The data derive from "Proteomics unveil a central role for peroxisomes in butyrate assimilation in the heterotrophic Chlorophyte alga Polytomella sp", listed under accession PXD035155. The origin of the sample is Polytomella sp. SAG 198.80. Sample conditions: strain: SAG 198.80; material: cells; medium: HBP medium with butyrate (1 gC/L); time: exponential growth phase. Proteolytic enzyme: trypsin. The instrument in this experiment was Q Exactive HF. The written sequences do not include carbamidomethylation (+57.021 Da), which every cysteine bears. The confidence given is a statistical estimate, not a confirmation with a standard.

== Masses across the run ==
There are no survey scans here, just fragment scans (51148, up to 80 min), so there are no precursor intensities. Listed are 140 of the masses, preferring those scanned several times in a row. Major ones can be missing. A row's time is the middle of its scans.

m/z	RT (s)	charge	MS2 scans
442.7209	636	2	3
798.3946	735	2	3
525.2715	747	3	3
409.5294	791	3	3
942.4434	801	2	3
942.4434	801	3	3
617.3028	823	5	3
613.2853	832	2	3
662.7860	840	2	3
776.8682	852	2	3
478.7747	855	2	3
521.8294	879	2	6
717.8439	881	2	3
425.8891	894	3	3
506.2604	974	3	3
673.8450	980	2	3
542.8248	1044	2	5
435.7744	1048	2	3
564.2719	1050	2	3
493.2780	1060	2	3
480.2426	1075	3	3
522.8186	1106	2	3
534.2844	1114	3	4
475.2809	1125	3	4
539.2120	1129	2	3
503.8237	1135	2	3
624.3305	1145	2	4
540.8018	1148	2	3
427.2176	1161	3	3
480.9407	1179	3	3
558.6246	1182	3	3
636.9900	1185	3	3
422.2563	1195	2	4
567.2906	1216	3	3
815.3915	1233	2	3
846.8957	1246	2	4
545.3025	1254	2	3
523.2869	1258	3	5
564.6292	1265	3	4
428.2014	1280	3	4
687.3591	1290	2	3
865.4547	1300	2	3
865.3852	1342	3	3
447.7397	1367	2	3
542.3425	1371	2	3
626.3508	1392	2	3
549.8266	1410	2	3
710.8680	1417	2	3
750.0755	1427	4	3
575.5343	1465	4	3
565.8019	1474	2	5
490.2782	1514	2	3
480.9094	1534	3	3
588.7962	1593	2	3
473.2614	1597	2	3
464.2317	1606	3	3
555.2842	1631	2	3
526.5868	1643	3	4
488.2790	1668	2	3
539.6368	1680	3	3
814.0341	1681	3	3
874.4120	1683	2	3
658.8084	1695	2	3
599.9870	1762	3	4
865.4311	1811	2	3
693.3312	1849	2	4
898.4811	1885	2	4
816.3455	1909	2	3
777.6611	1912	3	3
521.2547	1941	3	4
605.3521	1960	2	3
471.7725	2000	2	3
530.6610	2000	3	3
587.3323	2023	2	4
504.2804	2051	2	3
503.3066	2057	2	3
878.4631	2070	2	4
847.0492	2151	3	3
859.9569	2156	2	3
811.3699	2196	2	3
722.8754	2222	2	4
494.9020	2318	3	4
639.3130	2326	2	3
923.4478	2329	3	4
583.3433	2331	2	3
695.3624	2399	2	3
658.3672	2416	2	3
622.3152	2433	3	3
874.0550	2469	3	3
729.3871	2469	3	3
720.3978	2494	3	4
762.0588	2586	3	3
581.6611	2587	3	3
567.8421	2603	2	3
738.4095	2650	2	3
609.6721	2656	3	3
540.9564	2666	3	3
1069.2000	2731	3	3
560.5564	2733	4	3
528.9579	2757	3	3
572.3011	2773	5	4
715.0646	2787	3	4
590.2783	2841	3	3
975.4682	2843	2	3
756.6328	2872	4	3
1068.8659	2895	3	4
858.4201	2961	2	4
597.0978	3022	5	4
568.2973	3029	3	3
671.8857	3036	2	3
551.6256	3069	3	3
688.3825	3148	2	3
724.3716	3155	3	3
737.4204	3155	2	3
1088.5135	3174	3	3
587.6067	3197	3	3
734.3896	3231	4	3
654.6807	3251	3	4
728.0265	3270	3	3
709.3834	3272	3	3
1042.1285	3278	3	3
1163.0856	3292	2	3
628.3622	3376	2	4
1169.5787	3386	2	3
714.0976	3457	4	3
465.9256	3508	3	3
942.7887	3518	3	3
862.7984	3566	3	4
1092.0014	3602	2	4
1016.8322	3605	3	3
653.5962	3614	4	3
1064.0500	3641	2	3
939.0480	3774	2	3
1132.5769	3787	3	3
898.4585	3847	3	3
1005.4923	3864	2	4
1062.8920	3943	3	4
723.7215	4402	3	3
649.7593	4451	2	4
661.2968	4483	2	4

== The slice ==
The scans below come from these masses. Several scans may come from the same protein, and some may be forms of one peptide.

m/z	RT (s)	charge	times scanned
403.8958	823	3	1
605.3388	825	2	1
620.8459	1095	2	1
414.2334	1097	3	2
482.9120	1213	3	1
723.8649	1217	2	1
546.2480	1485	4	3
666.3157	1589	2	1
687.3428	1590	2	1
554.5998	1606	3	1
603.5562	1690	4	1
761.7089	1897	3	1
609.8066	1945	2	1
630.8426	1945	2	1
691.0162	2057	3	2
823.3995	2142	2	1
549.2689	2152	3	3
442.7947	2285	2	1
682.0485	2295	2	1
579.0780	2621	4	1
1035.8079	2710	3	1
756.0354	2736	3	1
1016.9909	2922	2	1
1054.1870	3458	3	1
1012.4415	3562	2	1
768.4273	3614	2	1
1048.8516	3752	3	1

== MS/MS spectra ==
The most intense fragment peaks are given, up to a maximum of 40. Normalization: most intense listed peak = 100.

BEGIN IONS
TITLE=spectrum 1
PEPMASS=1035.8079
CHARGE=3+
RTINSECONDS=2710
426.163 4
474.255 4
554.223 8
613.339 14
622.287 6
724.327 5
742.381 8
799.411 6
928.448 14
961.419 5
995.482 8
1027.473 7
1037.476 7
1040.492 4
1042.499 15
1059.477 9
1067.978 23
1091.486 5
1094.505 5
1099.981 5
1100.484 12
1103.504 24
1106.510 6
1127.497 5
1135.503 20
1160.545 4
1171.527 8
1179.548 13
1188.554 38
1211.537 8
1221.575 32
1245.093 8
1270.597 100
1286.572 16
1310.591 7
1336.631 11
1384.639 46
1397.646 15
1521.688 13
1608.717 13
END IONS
Assignments: 1103.50 (y(20)++); 1521.69 (b(14)); 1211.54 (y(22)++); 1310.59 (b(24)++); 1094.51 (y(20)-H2O++); 1040.49 (y(9))
Sequence: PSEEIKTDGLYNSSGKEETPNNDNVDPR
Probability correct: 25%
Alternatives: DIQGWGENDRGVSYTFGPDCVSEFLQK picked at isotope +1, probability 5%; anything else, probability 70%

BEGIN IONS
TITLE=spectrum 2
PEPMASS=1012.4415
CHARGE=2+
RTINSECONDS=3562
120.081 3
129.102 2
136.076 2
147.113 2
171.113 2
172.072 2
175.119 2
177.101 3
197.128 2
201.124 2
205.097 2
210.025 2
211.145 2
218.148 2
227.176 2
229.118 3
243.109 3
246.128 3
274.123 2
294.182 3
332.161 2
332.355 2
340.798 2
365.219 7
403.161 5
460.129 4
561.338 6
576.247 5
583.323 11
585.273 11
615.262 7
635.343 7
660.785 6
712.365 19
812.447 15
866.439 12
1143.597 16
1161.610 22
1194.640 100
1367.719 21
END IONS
Assignments: 712.37 (y(6)); 583.32 (y(5)); 365.22 (y(3)); 120.08 (imm(F)); 177.10 (a(2)); 201.12 (y(2)-NH3); 218.15 (y(2)); 205.10 (b(2)); 129.10 (y(1)-H2O); 147.11 (y(1))
Sequence: GFGGDDDSEGFNLEAFFAK picked at isotope +1
Probability correct: 90%
Alternatives: none
Source protein: Uncharacterized protein (PPAR00522_LOCUS2135, A0A7S0ULL8, Polytomella parva)

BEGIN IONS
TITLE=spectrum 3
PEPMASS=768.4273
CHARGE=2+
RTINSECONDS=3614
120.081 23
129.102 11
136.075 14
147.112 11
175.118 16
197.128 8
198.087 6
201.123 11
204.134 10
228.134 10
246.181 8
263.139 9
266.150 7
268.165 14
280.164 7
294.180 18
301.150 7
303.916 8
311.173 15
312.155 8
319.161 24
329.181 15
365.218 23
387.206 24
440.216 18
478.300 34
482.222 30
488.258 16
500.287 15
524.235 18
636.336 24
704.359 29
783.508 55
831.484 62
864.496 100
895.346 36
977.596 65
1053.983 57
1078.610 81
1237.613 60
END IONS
Assignments: 864.50 (y(7)); 478.30 (y(4)); 387.21 (internal ICL); 365.22 (y(3)); 120.08 (imm(F)); 440.22 (b(4)-H2O); 294.18 (y(2)); 500.29 (internal ICLL); 311.17 (b(3)-H2O); 329.18 (b(3)); 147.11 (y(1)); 129.10 (y(1)-H2O); 312.16 (b(3)-NH3); 198.09 (b(2)-H2O)
Sequence: QSLETICLLLAFK
Probability correct: 99%
Alternatives: none
Source protein: Serine/threonine-protein phosphatase (PPAR00522_LOCUS22106, A0A7S0VX43, Polytomella parva)

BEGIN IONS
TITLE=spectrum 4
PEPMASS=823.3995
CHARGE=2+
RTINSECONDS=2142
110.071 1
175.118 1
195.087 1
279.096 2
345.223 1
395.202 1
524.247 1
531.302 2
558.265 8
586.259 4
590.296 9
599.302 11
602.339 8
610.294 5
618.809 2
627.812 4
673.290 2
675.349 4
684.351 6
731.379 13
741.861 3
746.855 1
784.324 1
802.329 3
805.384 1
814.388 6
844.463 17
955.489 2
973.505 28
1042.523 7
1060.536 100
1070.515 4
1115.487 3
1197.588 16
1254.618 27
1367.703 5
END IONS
Assignments: 1060.54 (y(9)); 973.51 (y(8)); 1254.62 (y(11)); 844.46 (y(7)); 1197.59 (y(10)); 731.38 (y(6)); 599.30 (y(10)++); 590.30 (y(10)-H2O++); 602.34 (y(5)); 558.27 (a(5)); 1042.52 (y(9)-H2O); 814.39 (precursor-H2O++); 684.35 (y(12)++); 1367.70 (y(12)); 627.81 (y(11)++); 675.35 (y(12)-H2O++); 586.26 (b(5)); 802.33 (b(7)); 1115.49 (b(10)); 741.86 (y(13)++); 618.81 (y(11)-H2O++); 531.30 (y(4)); 955.49 (y(8)-H2O); 279.10 (b(2)); 673.29 (b(6)); 784.32 (b(7)-H2O); 110.07 (imm(H)); 345.22 (y(3)); 395.20 (internal LGHS); 195.09 (internal GH); 175.12 (y(1))
Sequence: YDLGHSEIEAWVAR
Probability correct: 99%
Alternatives: none
Source protein: 30S ribosomal protein S8, chloroplastic (PPAR00522_LOCUS7268, A0A7S0YBE7, Polytomella parva)

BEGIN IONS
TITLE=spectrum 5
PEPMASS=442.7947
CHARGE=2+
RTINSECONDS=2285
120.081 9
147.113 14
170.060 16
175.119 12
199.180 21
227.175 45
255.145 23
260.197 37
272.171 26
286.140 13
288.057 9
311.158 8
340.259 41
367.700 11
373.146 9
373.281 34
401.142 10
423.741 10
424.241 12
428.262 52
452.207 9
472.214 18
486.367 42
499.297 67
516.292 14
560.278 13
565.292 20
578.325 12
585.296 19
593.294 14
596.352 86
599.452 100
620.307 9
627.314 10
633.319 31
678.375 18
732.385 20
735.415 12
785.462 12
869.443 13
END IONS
Assignments: 599.45 (y(5)); 486.37 (y(4)); 340.26 (internal III); 260.20 (y(2)); 373.28 (y(3)); 147.11 (y(1)); 286.14 (b(3))
Sequence: DGIIIIIK
Probability correct: 99%
Alternatives: none
Source protein: glucose-1-phosphate adenylyltransferase (PPAR00522_LOCUS19355, A0A7S0VIW4, Polytomella parva)

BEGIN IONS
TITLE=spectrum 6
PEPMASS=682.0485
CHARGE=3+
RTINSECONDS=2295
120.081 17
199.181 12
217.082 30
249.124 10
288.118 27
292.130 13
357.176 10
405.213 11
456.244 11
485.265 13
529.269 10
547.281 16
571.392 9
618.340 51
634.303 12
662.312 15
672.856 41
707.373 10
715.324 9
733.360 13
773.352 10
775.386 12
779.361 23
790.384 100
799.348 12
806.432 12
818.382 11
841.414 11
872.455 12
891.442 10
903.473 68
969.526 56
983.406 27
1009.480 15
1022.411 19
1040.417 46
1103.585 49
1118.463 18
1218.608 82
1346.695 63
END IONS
Assignments: 790.38 (y(7)); 1218.61 (y(11)); 903.47 (y(8)); 1346.70 (y(12)); 618.34 (y(5)); 1103.59 (y(10)); 733.36 (y(6)); 199.18 (a(2)); 773.35 (y(7)-NH3)
Sequence: ILSNAVVKDSLLGDGCIIR picked at isotope +1
Probability correct: 90%
Alternatives: none
Source protein: glucose-1-phosphate adenylyltransferase (PPAR00522_LOCUS19355, A0A7S0VIW4, Polytomella parva)

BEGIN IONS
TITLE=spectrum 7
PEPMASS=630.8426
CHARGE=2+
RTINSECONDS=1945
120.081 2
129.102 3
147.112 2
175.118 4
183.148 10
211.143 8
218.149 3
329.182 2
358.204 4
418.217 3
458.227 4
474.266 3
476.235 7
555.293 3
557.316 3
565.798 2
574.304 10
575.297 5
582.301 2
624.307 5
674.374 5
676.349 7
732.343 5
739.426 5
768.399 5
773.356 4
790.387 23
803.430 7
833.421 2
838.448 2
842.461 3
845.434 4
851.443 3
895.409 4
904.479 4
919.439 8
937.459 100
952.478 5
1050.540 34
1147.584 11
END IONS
Assignments: nothing assigned
Sequence: unassigned

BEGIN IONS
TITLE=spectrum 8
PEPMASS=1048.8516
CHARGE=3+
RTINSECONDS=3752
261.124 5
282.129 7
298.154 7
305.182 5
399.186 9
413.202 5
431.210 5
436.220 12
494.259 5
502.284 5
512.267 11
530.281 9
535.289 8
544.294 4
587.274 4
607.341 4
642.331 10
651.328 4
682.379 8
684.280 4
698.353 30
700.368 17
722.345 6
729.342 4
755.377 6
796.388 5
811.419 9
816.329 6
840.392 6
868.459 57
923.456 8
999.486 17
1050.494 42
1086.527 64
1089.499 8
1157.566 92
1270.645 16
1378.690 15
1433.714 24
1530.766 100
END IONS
Assignments: 1530.77 (y(14)); 1157.57 (y(11)); 1086.53 (y(10)); 868.46 (y(8)); 698.35 (y(6)); 1433.71 (y(13)); 1270.65 (y(12)); 436.22 (y(4)); 512.27 (b(5)-H2O); 399.19 (b(4)-H2O); 530.28 (b(5)); 535.29 (y(5)); 682.38 (b(7)-H2O); 413.20 (internal VDPT); 431.21 (internal DTTI); 305.18 (y(3)); 502.28 (a(5)); 261.12 (internal PY)
Sequence: VDTTILGVDPTTASENPYIASMGIYVMSAK
Probability correct: 90%
Alternatives: none
Source protein: glucose-1-phosphate adenylyltransferase (PPAR00522_LOCUS19355, A0A7S0VIW4, Polytomella parva)

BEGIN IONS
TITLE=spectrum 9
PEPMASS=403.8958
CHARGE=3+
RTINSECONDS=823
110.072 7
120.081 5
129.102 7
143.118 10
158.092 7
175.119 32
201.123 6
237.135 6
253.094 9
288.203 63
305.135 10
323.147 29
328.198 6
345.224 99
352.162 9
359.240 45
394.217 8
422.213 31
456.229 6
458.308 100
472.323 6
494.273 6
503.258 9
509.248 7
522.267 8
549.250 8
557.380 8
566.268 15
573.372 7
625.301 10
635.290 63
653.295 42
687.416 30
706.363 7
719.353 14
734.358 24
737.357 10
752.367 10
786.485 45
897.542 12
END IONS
Assignments: 458.31 (y(4)); 345.22 (y(3)); 288.20 (y(2)); 635.29 (b(7)-H2O); 653.30 (b(7)); 175.12 (y(1)); 422.21 (b(4)); 323.15 (b(3)); 734.36 (b(8)-H2O); 566.27 (b(6)); 305.14 (b(3)-H2O); 752.37 (b(8)); 625.30 (a(7)); 557.38 (y(5)); 394.22 (a(4)); 110.07 (imm(H)); 509.25 (b(5)); 158.09 (a(2)); 328.20 (y(3)-NH3); 237.14 (internal HV)
Sequence: NAHVSGSVIGIR
Probability correct: 99%
Alternatives: none
Source protein: glucose-1-phosphate adenylyltransferase (PPAR00522_LOCUS19355, A0A7S0VIW4, Polytomella parva)

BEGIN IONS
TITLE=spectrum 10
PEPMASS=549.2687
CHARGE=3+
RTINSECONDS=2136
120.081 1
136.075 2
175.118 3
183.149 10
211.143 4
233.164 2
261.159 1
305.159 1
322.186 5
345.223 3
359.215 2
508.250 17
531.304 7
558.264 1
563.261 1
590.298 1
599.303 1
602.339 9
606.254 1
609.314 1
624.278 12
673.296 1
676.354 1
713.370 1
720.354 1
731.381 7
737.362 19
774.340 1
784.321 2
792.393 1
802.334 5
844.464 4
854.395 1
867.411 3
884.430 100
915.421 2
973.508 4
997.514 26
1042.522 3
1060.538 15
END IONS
The same neutral mass as scan 4, at another charge and at about the same time. Shared peaks include that scan's y(3), y(4), y(5), y(6), y(7), y(8), y(9) and y(10)++.
Assignments: 1060.54 (y(9)); 602.34 (y(5)); 731.38 (y(6)); 531.30 (y(4)); 802.33 (b(7)); 844.46 (y(7)); 973.51 (y(8)); 1042.52 (y(9)-H2O); 345.22 (y(3)); 175.12 (y(1)); 136.08 (imm(Y)); 915.42 (b(8)); 784.32 (b(7)-H2O); 599.30 (y(10)++); 590.30 (y(10)-H2O++); 774.34 (a(7)); 713.37 (y(6)-H2O); 673.30 (b(6))
Sequence: YDLGHSEIEAWVAR
Probability correct: 99%
Alternatives: none
Source protein: 30S ribosomal protein S8, chloroplastic (PPAR00522_LOCUS7268, A0A7S0YBE7, Polytomella parva)

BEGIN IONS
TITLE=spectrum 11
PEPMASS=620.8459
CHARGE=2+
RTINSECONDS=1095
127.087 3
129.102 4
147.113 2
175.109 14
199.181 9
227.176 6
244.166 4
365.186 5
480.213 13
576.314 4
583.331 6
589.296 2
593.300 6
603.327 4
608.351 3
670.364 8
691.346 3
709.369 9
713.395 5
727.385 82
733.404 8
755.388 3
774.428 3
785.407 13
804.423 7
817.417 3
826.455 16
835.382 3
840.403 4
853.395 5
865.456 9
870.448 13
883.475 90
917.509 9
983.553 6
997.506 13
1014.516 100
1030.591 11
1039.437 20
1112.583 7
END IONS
Assignments: 1014.52 (y(10)); 883.48 (y(9)); 727.39 (y(7)); 826.46 (y(8)); 199.18 (a(2)); 709.37 (y(7)-H2O); 670.36 (y(6)); 583.33 (y(5)); 227.18 (b(2))
Sequence: LLMGVGSGTHIR
Probability correct: 99%
Alternatives: none
Source protein: glucose-1-phosphate adenylyltransferase (PPAR00522_LOCUS19355, A0A7S0VIW4, Polytomella parva)

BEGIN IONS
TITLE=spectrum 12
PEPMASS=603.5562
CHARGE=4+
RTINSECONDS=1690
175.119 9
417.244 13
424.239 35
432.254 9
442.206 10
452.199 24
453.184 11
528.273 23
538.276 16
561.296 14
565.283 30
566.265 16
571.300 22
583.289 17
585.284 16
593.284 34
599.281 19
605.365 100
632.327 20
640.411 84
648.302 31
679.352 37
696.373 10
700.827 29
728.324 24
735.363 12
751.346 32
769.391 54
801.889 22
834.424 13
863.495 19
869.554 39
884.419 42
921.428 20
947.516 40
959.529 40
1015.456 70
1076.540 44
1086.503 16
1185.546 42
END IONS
Assignments: 1015.46 (y(8)); 769.39 (y(6)); 1185.55 (y(10)); 884.42 (y(7)); 679.35 (b(6)-NH3); 593.28 (y(10)++); 751.35 (y(13)++); 648.30 (y(11)-H2O++); 565.28 (b(5)-H2O); 700.83 (y(12)++); 452.20 (b(4)-H2O); 801.89 (y(14)++); 632.33 (y(5)); 583.29 (b(5)); 566.27 (b(5)-NH3); 453.18 (b(4)-NH3); 696.37 (b(6))
Sequence: QFGHIILTTSQGIMDHEEARK
Probability correct: 99%
Alternatives: none
Source protein: 30S ribosomal protein S8, chloroplastic (PPAR00522_LOCUS7268, A0A7S0YBE7, Polytomella parva)

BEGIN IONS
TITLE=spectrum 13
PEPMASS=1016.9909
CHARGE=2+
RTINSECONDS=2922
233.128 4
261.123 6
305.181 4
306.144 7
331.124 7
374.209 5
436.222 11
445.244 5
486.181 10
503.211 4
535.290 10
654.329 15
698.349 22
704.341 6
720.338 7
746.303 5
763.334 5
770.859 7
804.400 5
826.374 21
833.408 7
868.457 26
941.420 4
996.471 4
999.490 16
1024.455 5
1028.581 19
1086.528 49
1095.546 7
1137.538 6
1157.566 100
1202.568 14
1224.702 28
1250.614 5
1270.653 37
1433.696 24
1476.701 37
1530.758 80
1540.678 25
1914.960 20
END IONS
Compared with scan 8, this peptide measures about 1111.57 Da lighter. Recurring here: that scan's y(5), y(6), y(8), y(10), y(11), y(12), y(13) and y(14).
Assignments: 1157.57 (y(11)); 1530.76 (y(14)); 1086.53 (y(10)); 1270.65 (y(12)); 868.46 (y(8)); 1433.70 (y(13)); 698.35 (y(6)); 999.49 (y(9)); 436.22 (y(4)); 535.29 (y(5)); 486.18 (b(5)-NH3); 331.12 (internal SEN); 261.12 (internal PY); 763.33 (b(7)); 746.30 (b(7)-NH3); 445.24 (internal PYIA); 374.21 (internal PYI); 305.18 (y(3)); 503.21 (b(5)); 233.13 (internal PY-CO)
Sequence: TASENPYIASMGIYVMSAK
Probability correct: 99%
Alternatives: none
Source protein: glucose-1-phosphate adenylyltransferase (PPAR00522_LOCUS19355, A0A7S0VIW4, Polytomella parva)

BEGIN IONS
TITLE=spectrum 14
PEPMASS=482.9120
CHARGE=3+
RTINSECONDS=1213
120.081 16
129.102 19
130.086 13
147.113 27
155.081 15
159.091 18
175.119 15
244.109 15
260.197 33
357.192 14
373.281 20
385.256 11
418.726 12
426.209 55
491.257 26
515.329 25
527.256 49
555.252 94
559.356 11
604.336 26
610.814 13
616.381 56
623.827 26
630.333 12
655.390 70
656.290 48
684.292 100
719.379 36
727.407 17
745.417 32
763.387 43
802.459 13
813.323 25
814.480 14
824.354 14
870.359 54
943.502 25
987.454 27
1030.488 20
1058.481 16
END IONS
Assignments: 684.29 (b(6)-H2O); 555.25 (b(5)-H2O); 616.38 (y(5)); 426.21 (b(4)-H2O); 870.36 (b(8)-H2O); 260.20 (y(2)); 745.42 (y(6)); 147.11 (y(1)); 623.83 (y(10)++); 373.28 (y(3)); 129.10 (y(1)-H2O); 159.09 (imm(W)); 727.41 (y(6)-H2O); 244.11 (internal GW); 357.19 (internal GWI); 130.09 (y(1)-NH3); 559.36 (y(4))
Sequence: EASREEEGWIIK
Probability correct: 99%
Alternatives: none
Source protein: glucose-1-phosphate adenylyltransferase (PPAR00522_LOCUS19355, A0A7S0VIW4, Polytomella parva)

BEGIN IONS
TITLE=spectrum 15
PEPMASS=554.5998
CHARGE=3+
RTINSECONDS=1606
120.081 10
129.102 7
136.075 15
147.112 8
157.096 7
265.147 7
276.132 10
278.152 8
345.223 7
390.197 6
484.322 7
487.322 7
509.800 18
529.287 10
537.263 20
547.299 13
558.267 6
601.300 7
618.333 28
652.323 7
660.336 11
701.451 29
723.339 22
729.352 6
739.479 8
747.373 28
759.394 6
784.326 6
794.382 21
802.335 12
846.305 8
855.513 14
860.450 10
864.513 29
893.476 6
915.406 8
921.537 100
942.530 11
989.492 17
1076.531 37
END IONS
Compared with scan 4, this peptide measures about 15.99 Da heavier. The peaks in common include scan 4's b(7) and y(3). Moved by the same mass: that scan's y(4) to 547.30, y(5) to 618.33, y(6) to 747.37, y(7) to 860.45, y(8) to 989.49.
Assignments: 1076.53 (y(9)); 747.37 (y(6)); 618.33 (y(5)); 989.49 (y(8)); 136.08 (imm(Y)); 547.30 (y(4)); 802.34 (b(7)); 860.45 (y(7)); 529.29 (y(4)-H2O); 915.41 (b(8)); 345.22 (y(3)); 601.30 (y(5)-NH3); 784.33 (b(7)-H2O); 729.35 (y(6)-H2O)
Sequence: YDLGHSEIEAW(ox)VAR
Probability correct: 90%
Alternatives: none
Source protein: 30S ribosomal protein S8, chloroplastic (PPAR00522_LOCUS7268, A0A7S0YBE7, Polytomella parva)

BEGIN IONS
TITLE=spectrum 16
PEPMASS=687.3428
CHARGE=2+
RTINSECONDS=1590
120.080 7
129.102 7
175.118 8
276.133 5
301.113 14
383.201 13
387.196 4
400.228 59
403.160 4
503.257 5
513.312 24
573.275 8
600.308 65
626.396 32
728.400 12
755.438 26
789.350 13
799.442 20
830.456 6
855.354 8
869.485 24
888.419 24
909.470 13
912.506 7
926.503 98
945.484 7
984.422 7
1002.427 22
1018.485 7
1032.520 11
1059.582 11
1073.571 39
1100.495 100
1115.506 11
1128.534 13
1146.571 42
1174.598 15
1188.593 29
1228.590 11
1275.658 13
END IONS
Assignments: 926.50 (y(9)); 400.23 (y(4)); 1073.57 (y(10)); 626.40 (y(6)); 1188.59 (y(11)); 755.44 (y(7)); 869.49 (y(8)); 513.31 (y(5)); 301.11 (b(3)); 1128.53 (b(11)); 383.20 (y(4)-NH3); 909.47 (y(9)-NH3); 175.12 (y(1)); 120.08 (imm(F))
Sequence: ANDFGNEIIPGAR
Probability correct: 99%
Alternatives: none
Source protein: glucose-1-phosphate adenylyltransferase (PPAR00522_LOCUS19355, A0A7S0VIW4, Polytomella parva)

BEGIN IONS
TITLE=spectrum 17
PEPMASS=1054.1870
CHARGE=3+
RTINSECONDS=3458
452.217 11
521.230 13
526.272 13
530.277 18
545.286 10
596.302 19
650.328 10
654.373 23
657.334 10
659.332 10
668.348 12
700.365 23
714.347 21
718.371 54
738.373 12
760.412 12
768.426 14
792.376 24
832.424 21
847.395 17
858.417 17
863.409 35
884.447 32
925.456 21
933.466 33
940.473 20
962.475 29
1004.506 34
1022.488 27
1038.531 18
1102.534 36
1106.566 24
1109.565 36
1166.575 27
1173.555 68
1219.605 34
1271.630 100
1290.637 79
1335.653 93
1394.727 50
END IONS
Relative to scan 8, this peptide measures about 16.01 Da heavier. Recurring here: scan 8's b(5). Shifted by that mass: that scan's y(4) to 452.22, y(6) to 714.35, y(8) to 884.45, y(10) to 1102.53, y(11) to 1173.56.
Assignments: 1173.56 (y(11)); 1102.53 (y(10)); 1109.57 (y(11)-CH4SO); 884.45 (y(8)); 714.35 (y(6)); 530.28 (b(5)); 452.22 (y(4))
Sequence: VDTTILGVDPTTASENPYIASMGIYVM(ox)SAK
Probability correct: 60%
Alternatives: anything else, probability 40%
Source protein: glucose-1-phosphate adenylyltransferase (PPAR00522_LOCUS19355, A0A7S0VIW4, Polytomella parva), if the peptide is right

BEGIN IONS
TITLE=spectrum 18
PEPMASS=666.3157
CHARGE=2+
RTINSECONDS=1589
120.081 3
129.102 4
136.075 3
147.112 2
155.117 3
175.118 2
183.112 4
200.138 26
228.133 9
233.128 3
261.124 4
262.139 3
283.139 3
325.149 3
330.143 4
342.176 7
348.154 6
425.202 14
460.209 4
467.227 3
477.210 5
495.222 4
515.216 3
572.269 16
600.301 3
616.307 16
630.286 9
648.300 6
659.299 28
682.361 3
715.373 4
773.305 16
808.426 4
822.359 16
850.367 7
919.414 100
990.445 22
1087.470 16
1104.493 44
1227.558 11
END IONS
Assignments: 919.41 (y(7)); 1104.49 (y(9)); 659.30 (y(5)); 200.14 (a(2)); 990.45 (y(8)); 822.36 (y(6)); 773.31 (internal PYSFYD); 1087.47 (y(9)-NH3); 572.27 (y(4)); 425.20 (y(3)); 228.13 (b(2)); 342.18 (b(3)); 348.15 (internal PYS); 330.14 (internal PYS-H2O); 261.12 (internal PY); 495.22 (internal PYSF); 129.10 (y(1)-H2O); 460.21 (y(7)++); 262.14 (y(2)); 136.08 (imm(Y)); 233.13 (internal PY-CO); 120.08 (imm(F)); 325.15 (b(3)-NH3); 283.14 (internal NAP); 147.11 (y(1))
Sequence: NINAPYSFYDK
Probability correct: 99%
Alternatives: none
Source protein: glucose-1-phosphate adenylyltransferase (PPAR00522_LOCUS19355, A0A7S0VIW4, Polytomella parva)

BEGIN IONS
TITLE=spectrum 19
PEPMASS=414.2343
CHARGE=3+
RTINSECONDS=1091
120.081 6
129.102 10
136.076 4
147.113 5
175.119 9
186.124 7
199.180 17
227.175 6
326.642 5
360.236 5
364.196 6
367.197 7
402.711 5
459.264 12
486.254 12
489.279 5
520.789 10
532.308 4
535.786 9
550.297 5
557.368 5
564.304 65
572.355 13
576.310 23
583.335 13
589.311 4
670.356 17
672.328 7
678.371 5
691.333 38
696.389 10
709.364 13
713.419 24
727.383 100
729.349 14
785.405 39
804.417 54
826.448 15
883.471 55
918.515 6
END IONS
The same neutral mass as scan 11, in a different charge state and at about the same time. The peaks in common include scan 11's b(2), y(5), y(6), y(7), y(8) and y(9).
Assignments: 727.38 (y(7)); 564.30 (y(11)++); 883.47 (y(9)); 199.18 (a(2)); 670.36 (y(6)); 826.45 (y(8)); 583.34 (y(5)); 709.36 (y(7)-H2O); 175.12 (y(1)); 364.20 (y(7)++); 227.18 (b(2))
Sequence: LLMGVGSGTHIR
Probability correct: 99%
Alternatives: none
Source protein: glucose-1-phosphate adenylyltransferase (PPAR00522_LOCUS19355, A0A7S0VIW4, Polytomella parva)

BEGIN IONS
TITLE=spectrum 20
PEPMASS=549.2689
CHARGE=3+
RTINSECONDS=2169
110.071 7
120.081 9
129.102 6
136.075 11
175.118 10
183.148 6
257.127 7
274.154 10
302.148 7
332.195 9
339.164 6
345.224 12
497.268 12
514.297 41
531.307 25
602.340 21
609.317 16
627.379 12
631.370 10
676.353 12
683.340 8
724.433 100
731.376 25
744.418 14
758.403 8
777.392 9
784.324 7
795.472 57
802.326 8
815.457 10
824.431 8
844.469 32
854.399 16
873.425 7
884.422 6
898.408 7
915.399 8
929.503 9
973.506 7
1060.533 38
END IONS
Same neutral mass as scan 4, at another charge and at about the same time. The peaks in common include that scan's y(1), y(3), y(4), y(5), y(6), y(7), y(8) and y(9).
Assignments: 1060.53 (y(9)); 844.47 (y(7)); 731.38 (y(6)); 531.31 (y(4)); 602.34 (y(5)); 345.22 (y(3)); 136.08 (imm(Y)); 175.12 (y(1)); 802.33 (b(7)); 973.51 (y(8)); 110.07 (imm(H)); 784.32 (b(7)-H2O)
Sequence: YDLGHSEIEAWVAR
Probability correct: 99%
Alternatives: none
Source protein: 30S ribosomal protein S8, chloroplastic (PPAR00522_LOCUS7268, A0A7S0YBE7, Polytomella parva)

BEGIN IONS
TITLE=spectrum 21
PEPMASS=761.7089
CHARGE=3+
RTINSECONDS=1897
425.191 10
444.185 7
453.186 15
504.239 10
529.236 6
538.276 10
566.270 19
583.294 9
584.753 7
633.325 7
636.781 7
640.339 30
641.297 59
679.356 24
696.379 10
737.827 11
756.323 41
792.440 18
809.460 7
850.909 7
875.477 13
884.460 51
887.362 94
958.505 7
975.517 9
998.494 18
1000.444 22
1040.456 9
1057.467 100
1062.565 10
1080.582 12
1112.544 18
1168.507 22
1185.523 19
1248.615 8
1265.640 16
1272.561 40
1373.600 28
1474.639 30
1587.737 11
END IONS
Against scan 12, the neutral mass is about 128.09 Da lighter. Recurring here: scan 12's b(5) and b(6). Moved by the same mass: that scan's y(5) to 504.24 (y(4) here), y(6) to 641.30 (y(5) here), y(7) to 756.32 (y(6) here), y(8) to 887.36 (y(7) here), y(10) to 1057.47 (y(9) here).
Assignments: 1057.47 (y(9)); 887.36 (y(7)); 641.30 (y(5)); 756.32 (y(6)); 1272.56 (y(11)); 1474.64 (y(13)); 1373.60 (y(12)); 679.36 (b(6)-NH3); 1168.51 (y(10)-NH3); 1000.44 (y(8)); 1185.52 (y(10)); 566.27 (b(5)-NH3); 792.44 (b(7)-NH3); 453.19 (b(4)-NH3); 1080.58 (b(10)-H2O); 737.83 (y(13)++); 1587.74 (y(14)); 504.24 (y(4)); 696.38 (b(6)); 583.29 (b(5)); 444.19 (y(7)++); 636.78 (y(11)++); 850.91 (y(15)++); 809.46 (b(7)); 584.75 (y(10)-NH3++); 633.33 (b(12)-H2O++); 529.24 (y(9)++)
Sequence: QFGHIILTTSQGIMDHEEAR
Probability correct: 99%
Alternatives: none
Source protein: 30S ribosomal protein S8, chloroplastic (PPAR00522_LOCUS7268, A0A7S0YBE7, Polytomella parva)

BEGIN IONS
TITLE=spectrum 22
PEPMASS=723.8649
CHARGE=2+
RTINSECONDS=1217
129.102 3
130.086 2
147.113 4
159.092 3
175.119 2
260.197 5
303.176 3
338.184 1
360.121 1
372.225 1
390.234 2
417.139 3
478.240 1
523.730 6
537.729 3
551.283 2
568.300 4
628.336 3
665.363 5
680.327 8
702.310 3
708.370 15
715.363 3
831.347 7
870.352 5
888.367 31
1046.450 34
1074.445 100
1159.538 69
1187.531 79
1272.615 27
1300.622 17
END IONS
Assignments: 1074.45 (b(9)); 1187.53 (b(10)); 1159.54 (a(10)); 1046.45 (a(9)); 888.37 (b(8)); 1272.62 (a(11)); 1300.62 (b(11)); 831.35 (b(7)); 870.35 (b(8)-H2O); 260.20 (y(2)); 147.11 (y(1)); 702.31 (b(6)); 537.73 (b(9)++); 129.10 (y(1)-H2O); 159.09 (imm(W)); 130.09 (y(1)-NH3)
Sequence: EASREEEGWIIK
Probability correct: 99%
Alternatives: none
Source protein: glucose-1-phosphate adenylyltransferase (PPAR00522_LOCUS19355, A0A7S0VIW4, Polytomella parva)

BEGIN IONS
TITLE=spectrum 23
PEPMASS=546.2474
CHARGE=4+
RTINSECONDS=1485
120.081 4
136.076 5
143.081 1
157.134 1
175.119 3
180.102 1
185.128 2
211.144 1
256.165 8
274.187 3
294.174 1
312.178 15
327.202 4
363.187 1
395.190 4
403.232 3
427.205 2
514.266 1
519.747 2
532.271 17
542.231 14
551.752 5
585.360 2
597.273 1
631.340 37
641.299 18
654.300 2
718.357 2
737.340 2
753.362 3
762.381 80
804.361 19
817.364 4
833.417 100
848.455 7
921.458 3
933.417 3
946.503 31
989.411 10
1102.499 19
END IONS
Assignments: 1102.50 (b(10)); 804.36 (y(6)); 641.30 (y(5)); 312.18 (y(2)); 542.23 (y(4)); 136.08 (imm(Y)); 551.75 (b(10)++); 817.36 (b(7)); 120.08 (imm(F)); 175.12 (y(1)); 753.36 (b(7)-CH4SO); 427.21 (y(3)); 654.30 (b(6)); 597.27 (b(5))
Sequence: LM(ox)QAHGYIGDFEYVDDHR
Probability correct: 99%
Alternatives: none
Source protein: 30S ribosomal protein S8, chloroplastic (PPAR00522_LOCUS7268, A0A7S0YBE7, Polytomella parva)
Probable co-eluting peptide: AALAMVEEVR, charge 2, m/z 544.79; its peaks: 143.08 (b(2)); 256.17 (b(3)); 274.19 (y(2)); 327.20 (b(4)); 403.23 (y(3)); 532.27 (y(4)); 631.34 (y(5)); 762.38 (y(6)); 833.42 (y(7)); 946.50 (y(8))

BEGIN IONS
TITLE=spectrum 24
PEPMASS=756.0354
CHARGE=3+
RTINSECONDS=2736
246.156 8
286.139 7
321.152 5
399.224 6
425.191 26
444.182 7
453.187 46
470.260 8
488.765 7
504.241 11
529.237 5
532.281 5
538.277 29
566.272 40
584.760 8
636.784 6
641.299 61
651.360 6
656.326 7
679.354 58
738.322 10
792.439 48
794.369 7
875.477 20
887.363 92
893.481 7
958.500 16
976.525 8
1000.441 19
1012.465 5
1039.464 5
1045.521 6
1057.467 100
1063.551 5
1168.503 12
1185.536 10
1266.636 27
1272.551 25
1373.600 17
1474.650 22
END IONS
Compared with scan 21, this peptide measures about 17.02 Da lighter. Shared peaks include scan 21's y(8), y(9), y(9)++, y(10), y(11), y(11)++, y(12) and y(13). Moved by the same mass: that scan's b(5) to 566.27, b(6) to 679.35, b(7) to 792.44.
Assignments: 1057.47 (y(9)); 887.36 (y(7)); 641.30 (y(5)); 679.35 (b(6)); 792.44 (b(7)); 453.19 (b(4)); 566.27 (b(5)); 538.28 (a(5)); 1266.64 (b(12)); 425.19 (a(4)); 1272.55 (y(11)); 1474.65 (y(13)); 875.48 (b(8)-H2O); 1000.44 (y(8)); 1373.60 (y(12)); 1168.50 (y(10)-NH3); 504.24 (y(4)); 1185.54 (y(10)); 738.32 (y(6)-H2O); 584.76 (y(10)-NH3++); 976.53 (b(9)-H2O); 246.16 (y(2)); 794.37 (y(14)++); 893.48 (b(8)); 444.18 (y(7)++); 488.77 (b(9)-H2O++); 651.36 (a(6)); 636.78 (y(11)++); 529.24 (y(9)++); 1039.46 (y(9)-H2O); 1063.55 (b(10)-H2O); 532.28 (b(10)-H2O++); 321.15 (y(5)++)
Sequence: (pyro)-QFGHIILTTSQGIMDHEEAR
Probability correct: 99%
Alternatives: none
Source protein: 30S ribosomal protein S8, chloroplastic (PPAR00522_LOCUS7268, A0A7S0YBE7, Polytomella parva)

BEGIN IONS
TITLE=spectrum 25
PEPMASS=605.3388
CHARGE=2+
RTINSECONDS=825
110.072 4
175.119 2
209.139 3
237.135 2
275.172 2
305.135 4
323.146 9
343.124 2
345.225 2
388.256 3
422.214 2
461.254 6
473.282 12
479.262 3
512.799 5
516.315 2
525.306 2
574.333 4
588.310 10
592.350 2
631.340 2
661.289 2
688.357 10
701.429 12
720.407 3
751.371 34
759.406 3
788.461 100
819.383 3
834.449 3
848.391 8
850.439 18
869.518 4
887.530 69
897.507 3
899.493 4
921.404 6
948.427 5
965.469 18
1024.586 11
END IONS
Same neutral mass as scan 9, at another charge and at about the same time. Recurring here: that scan's b(3), b(4), y(1) and y(3).
Assignments: 788.46 (y(8)); 887.53 (y(9)); 701.43 (y(7)); 1024.59 (y(10)); 323.15 (b(3)); 512.80 (y(10)++); 305.14 (b(3)-H2O); 110.07 (imm(H)); 869.52 (y(9)-H2O); 209.14 (internal HV-CO); 175.12 (y(1)); 237.14 (internal HV); 422.21 (b(4)); 345.23 (y(3))
Sequence: NAHVSGSVIGIR
Probability correct: 99%
Alternatives: none
Source protein: glucose-1-phosphate adenylyltransferase (PPAR00522_LOCUS19355, A0A7S0VIW4, Polytomella parva)

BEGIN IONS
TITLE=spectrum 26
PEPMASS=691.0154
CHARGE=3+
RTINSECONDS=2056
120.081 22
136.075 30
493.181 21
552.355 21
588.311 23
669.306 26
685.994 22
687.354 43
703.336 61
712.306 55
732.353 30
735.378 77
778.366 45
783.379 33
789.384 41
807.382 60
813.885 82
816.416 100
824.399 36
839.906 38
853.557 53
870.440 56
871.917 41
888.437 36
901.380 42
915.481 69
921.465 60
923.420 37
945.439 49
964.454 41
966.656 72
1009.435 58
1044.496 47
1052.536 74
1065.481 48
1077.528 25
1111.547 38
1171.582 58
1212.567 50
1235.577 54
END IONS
Assignments: 816.42 (y(8)); 813.89 (y(17)++); 1052.54 (y(10)); 915.48 (y(9)); 703.34 (y(7)); 870.44 (y(18)++); 1212.57 (y(11)); 778.37 (y(16)++); 669.31 (y(13)-NH3++); 120.08 (imm(F))
Sequence: IAFIAGGSAACHVLAGDVEGR
Probability correct: 90%
Alternatives: none
Source protein: Uncharacterized protein (PPAR00522_LOCUS21789, A0A7S0YX36, Polytomella parva)

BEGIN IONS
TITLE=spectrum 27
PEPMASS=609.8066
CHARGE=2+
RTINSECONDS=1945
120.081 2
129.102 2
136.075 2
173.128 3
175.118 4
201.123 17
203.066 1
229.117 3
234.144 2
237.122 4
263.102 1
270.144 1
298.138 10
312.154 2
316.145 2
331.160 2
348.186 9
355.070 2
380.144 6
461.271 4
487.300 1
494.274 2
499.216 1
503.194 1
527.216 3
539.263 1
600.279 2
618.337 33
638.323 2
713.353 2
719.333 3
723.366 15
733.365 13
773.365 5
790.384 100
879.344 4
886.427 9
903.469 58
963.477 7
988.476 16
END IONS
Assignments: 790.38 (y(7)); 903.47 (y(8)); 618.34 (y(5)); 201.12 (internal SL); 733.37 (y(6)); 298.14 (b(3)-H2O); 773.37 (y(7)-NH3); 175.12 (y(1)); 173.13 (internal SL-CO); 316.15 (b(3)); 203.07 (b(2))
Sequence: DSLLGDGCIIR
Probability correct: 90%
Alternatives: none
Source protein: glucose-1-phosphate adenylyltransferase (PPAR00522_LOCUS19355, A0A7S0VIW4, Polytomella parva)

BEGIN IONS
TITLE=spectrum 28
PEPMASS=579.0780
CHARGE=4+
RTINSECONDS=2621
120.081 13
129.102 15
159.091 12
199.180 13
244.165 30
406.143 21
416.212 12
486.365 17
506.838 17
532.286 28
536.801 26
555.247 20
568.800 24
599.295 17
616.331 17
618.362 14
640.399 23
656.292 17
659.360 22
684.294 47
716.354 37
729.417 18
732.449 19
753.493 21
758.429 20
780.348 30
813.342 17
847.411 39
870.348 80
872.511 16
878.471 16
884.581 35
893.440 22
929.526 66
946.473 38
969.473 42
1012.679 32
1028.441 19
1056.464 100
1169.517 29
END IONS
Assignments: 870.35 (b(8)-H2O); 684.29 (b(6)-H2O); 884.58 (y(8)); 1012.68 (y(9)); 1169.52 (b(10)-H2O); 555.25 (b(5)-H2O); 486.37 (y(4)); 813.34 (b(7)-H2O); 506.84 (y(9)++); 129.10 (y(1)-H2O); 159.09 (imm(W))
Sequence: EASREEEGWIIKDGIIIIIK picked at isotope +1
Probability correct: 60%
Alternatives: anything else, probability 40%
Source protein: glucose-1-phosphate adenylyltransferase (PPAR00522_LOCUS19355, A0A7S0VIW4, Polytomella parva), if the peptide is right

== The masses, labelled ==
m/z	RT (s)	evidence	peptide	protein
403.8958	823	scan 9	NAHVSGSVIGIR	glucose-1-phosphate adenylyltransferase (A0A7S0VIW4)
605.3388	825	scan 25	NAHVSGSVIGIR	glucose-1-phosphate adenylyltransferase (A0A7S0VIW4)
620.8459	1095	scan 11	LLMGVGSGTHIR	glucose-1-phosphate adenylyltransferase (A0A7S0VIW4)
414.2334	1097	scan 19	LLMGVGSGTHIR	glucose-1-phosphate adenylyltransferase (A0A7S0VIW4)
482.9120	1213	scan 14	EASREEEGWIIK	glucose-1-phosphate adenylyltransferase (A0A7S0VIW4)
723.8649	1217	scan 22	EASREEEGWIIK	glucose-1-phosphate adenylyltransferase (A0A7S0VIW4)
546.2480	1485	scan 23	LM(ox)QAHGYIGDFEYVDDHR	30S ribosomal protein S8, chloroplastic (A0A7S0YBE7)
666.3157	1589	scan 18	NINAPYSFYDK	glucose-1-phosphate adenylyltransferase (A0A7S0VIW4)
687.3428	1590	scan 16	ANDFGNEIIPGAR	glucose-1-phosphate adenylyltransferase (A0A7S0VIW4)
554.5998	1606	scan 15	YDLGHSEIEAW(ox)VAR	30S ribosomal protein S8, chloroplastic (A0A7S0YBE7)
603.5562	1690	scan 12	QFGHIILTTSQGIMDHEEARK	30S ribosomal protein S8, chloroplastic (A0A7S0YBE7)
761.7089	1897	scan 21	QFGHIILTTSQGIMDHEEAR	30S ribosomal protein S8, chloroplastic (A0A7S0YBE7)
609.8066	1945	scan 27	DSLLGDGCIIR	glucose-1-phosphate adenylyltransferase (A0A7S0VIW4)
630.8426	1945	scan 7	unassigned	-
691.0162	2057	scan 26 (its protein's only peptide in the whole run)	IAFIAGGSAACHVLAGDVEGR	Uncharacterized protein (A0A7S0YX36) (rests on one peptide)
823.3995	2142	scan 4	YDLGHSEIEAWVAR	30S ribosomal protein S8, chloroplastic (A0A7S0YBE7)
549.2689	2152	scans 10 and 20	YDLGHSEIEAWVAR	30S ribosomal protein S8, chloroplastic (A0A7S0YBE7)
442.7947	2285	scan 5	DGIIIIIK	glucose-1-phosphate adenylyltransferase (A0A7S0VIW4)
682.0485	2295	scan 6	ILSNAVVKDSLLGDGCIIR picked at isotope +1	glucose-1-phosphate adenylyltransferase (A0A7S0VIW4)
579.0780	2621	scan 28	EASREEEGWIIKDGIIIIIK picked at isotope +1 (uncertain)	glucose-1-phosphate adenylyltransferase (A0A7S0VIW4), if the peptide is right
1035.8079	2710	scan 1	PSEEIKTDGLYNSSGKEETPNNDNVDPR (only a guess)	-
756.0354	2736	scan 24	(pyro)-QFGHIILTTSQGIMDHEEAR	30S ribosomal protein S8, chloroplastic (A0A7S0YBE7)
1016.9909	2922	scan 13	TASENPYIASMGIYVMSAK	glucose-1-phosphate adenylyltransferase (A0A7S0VIW4)
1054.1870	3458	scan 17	VDTTILGVDPTTASENPYIASMGIYVM(ox)SAK (uncertain)	glucose-1-phosphate adenylyltransferase (A0A7S0VIW4), if the peptide is right
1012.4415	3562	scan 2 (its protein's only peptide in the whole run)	GFGGDDDSEGFNLEAFFAK picked at isotope +1	Uncharacterized protein (A0A7S0ULL8) (rests on one peptide)
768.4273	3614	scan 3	QSLETICLLLAFK	Serine/threonine-protein phosphatase (A0A7S0VX43)
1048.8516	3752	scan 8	VDTTILGVDPTTASENPYIASMGIYVMSAK	glucose-1-phosphate adenylyltransferase (A0A7S0VIW4)

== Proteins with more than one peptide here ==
- Scans 4, 10, 12, 15, 20, 21, 23 and 24: 4 peptides of 30S ribosomal protein S8, chloroplastic (PPAR00522_LOCUS7268, A0A7S0YBE7, Polytomella parva). These scans cover residues 40-57, 79-92 and 98-118 of its 130 residues.
- Scans 5, 6, 8, 9, 11, 13, 14, 16, 18, 19, 22, 25 and 27: 10 peptides of glucose-1-phosphate adenylyltransferase (PPAR00522_LOCUS19355, A0A7S0VIW4, Polytomella parva). These scans cover residues 13-42, 55-67, 101-111, 127-145, 147-158, 191-202 and 226-245 of its 255 residues. Scans 17 and 28 may belong here too.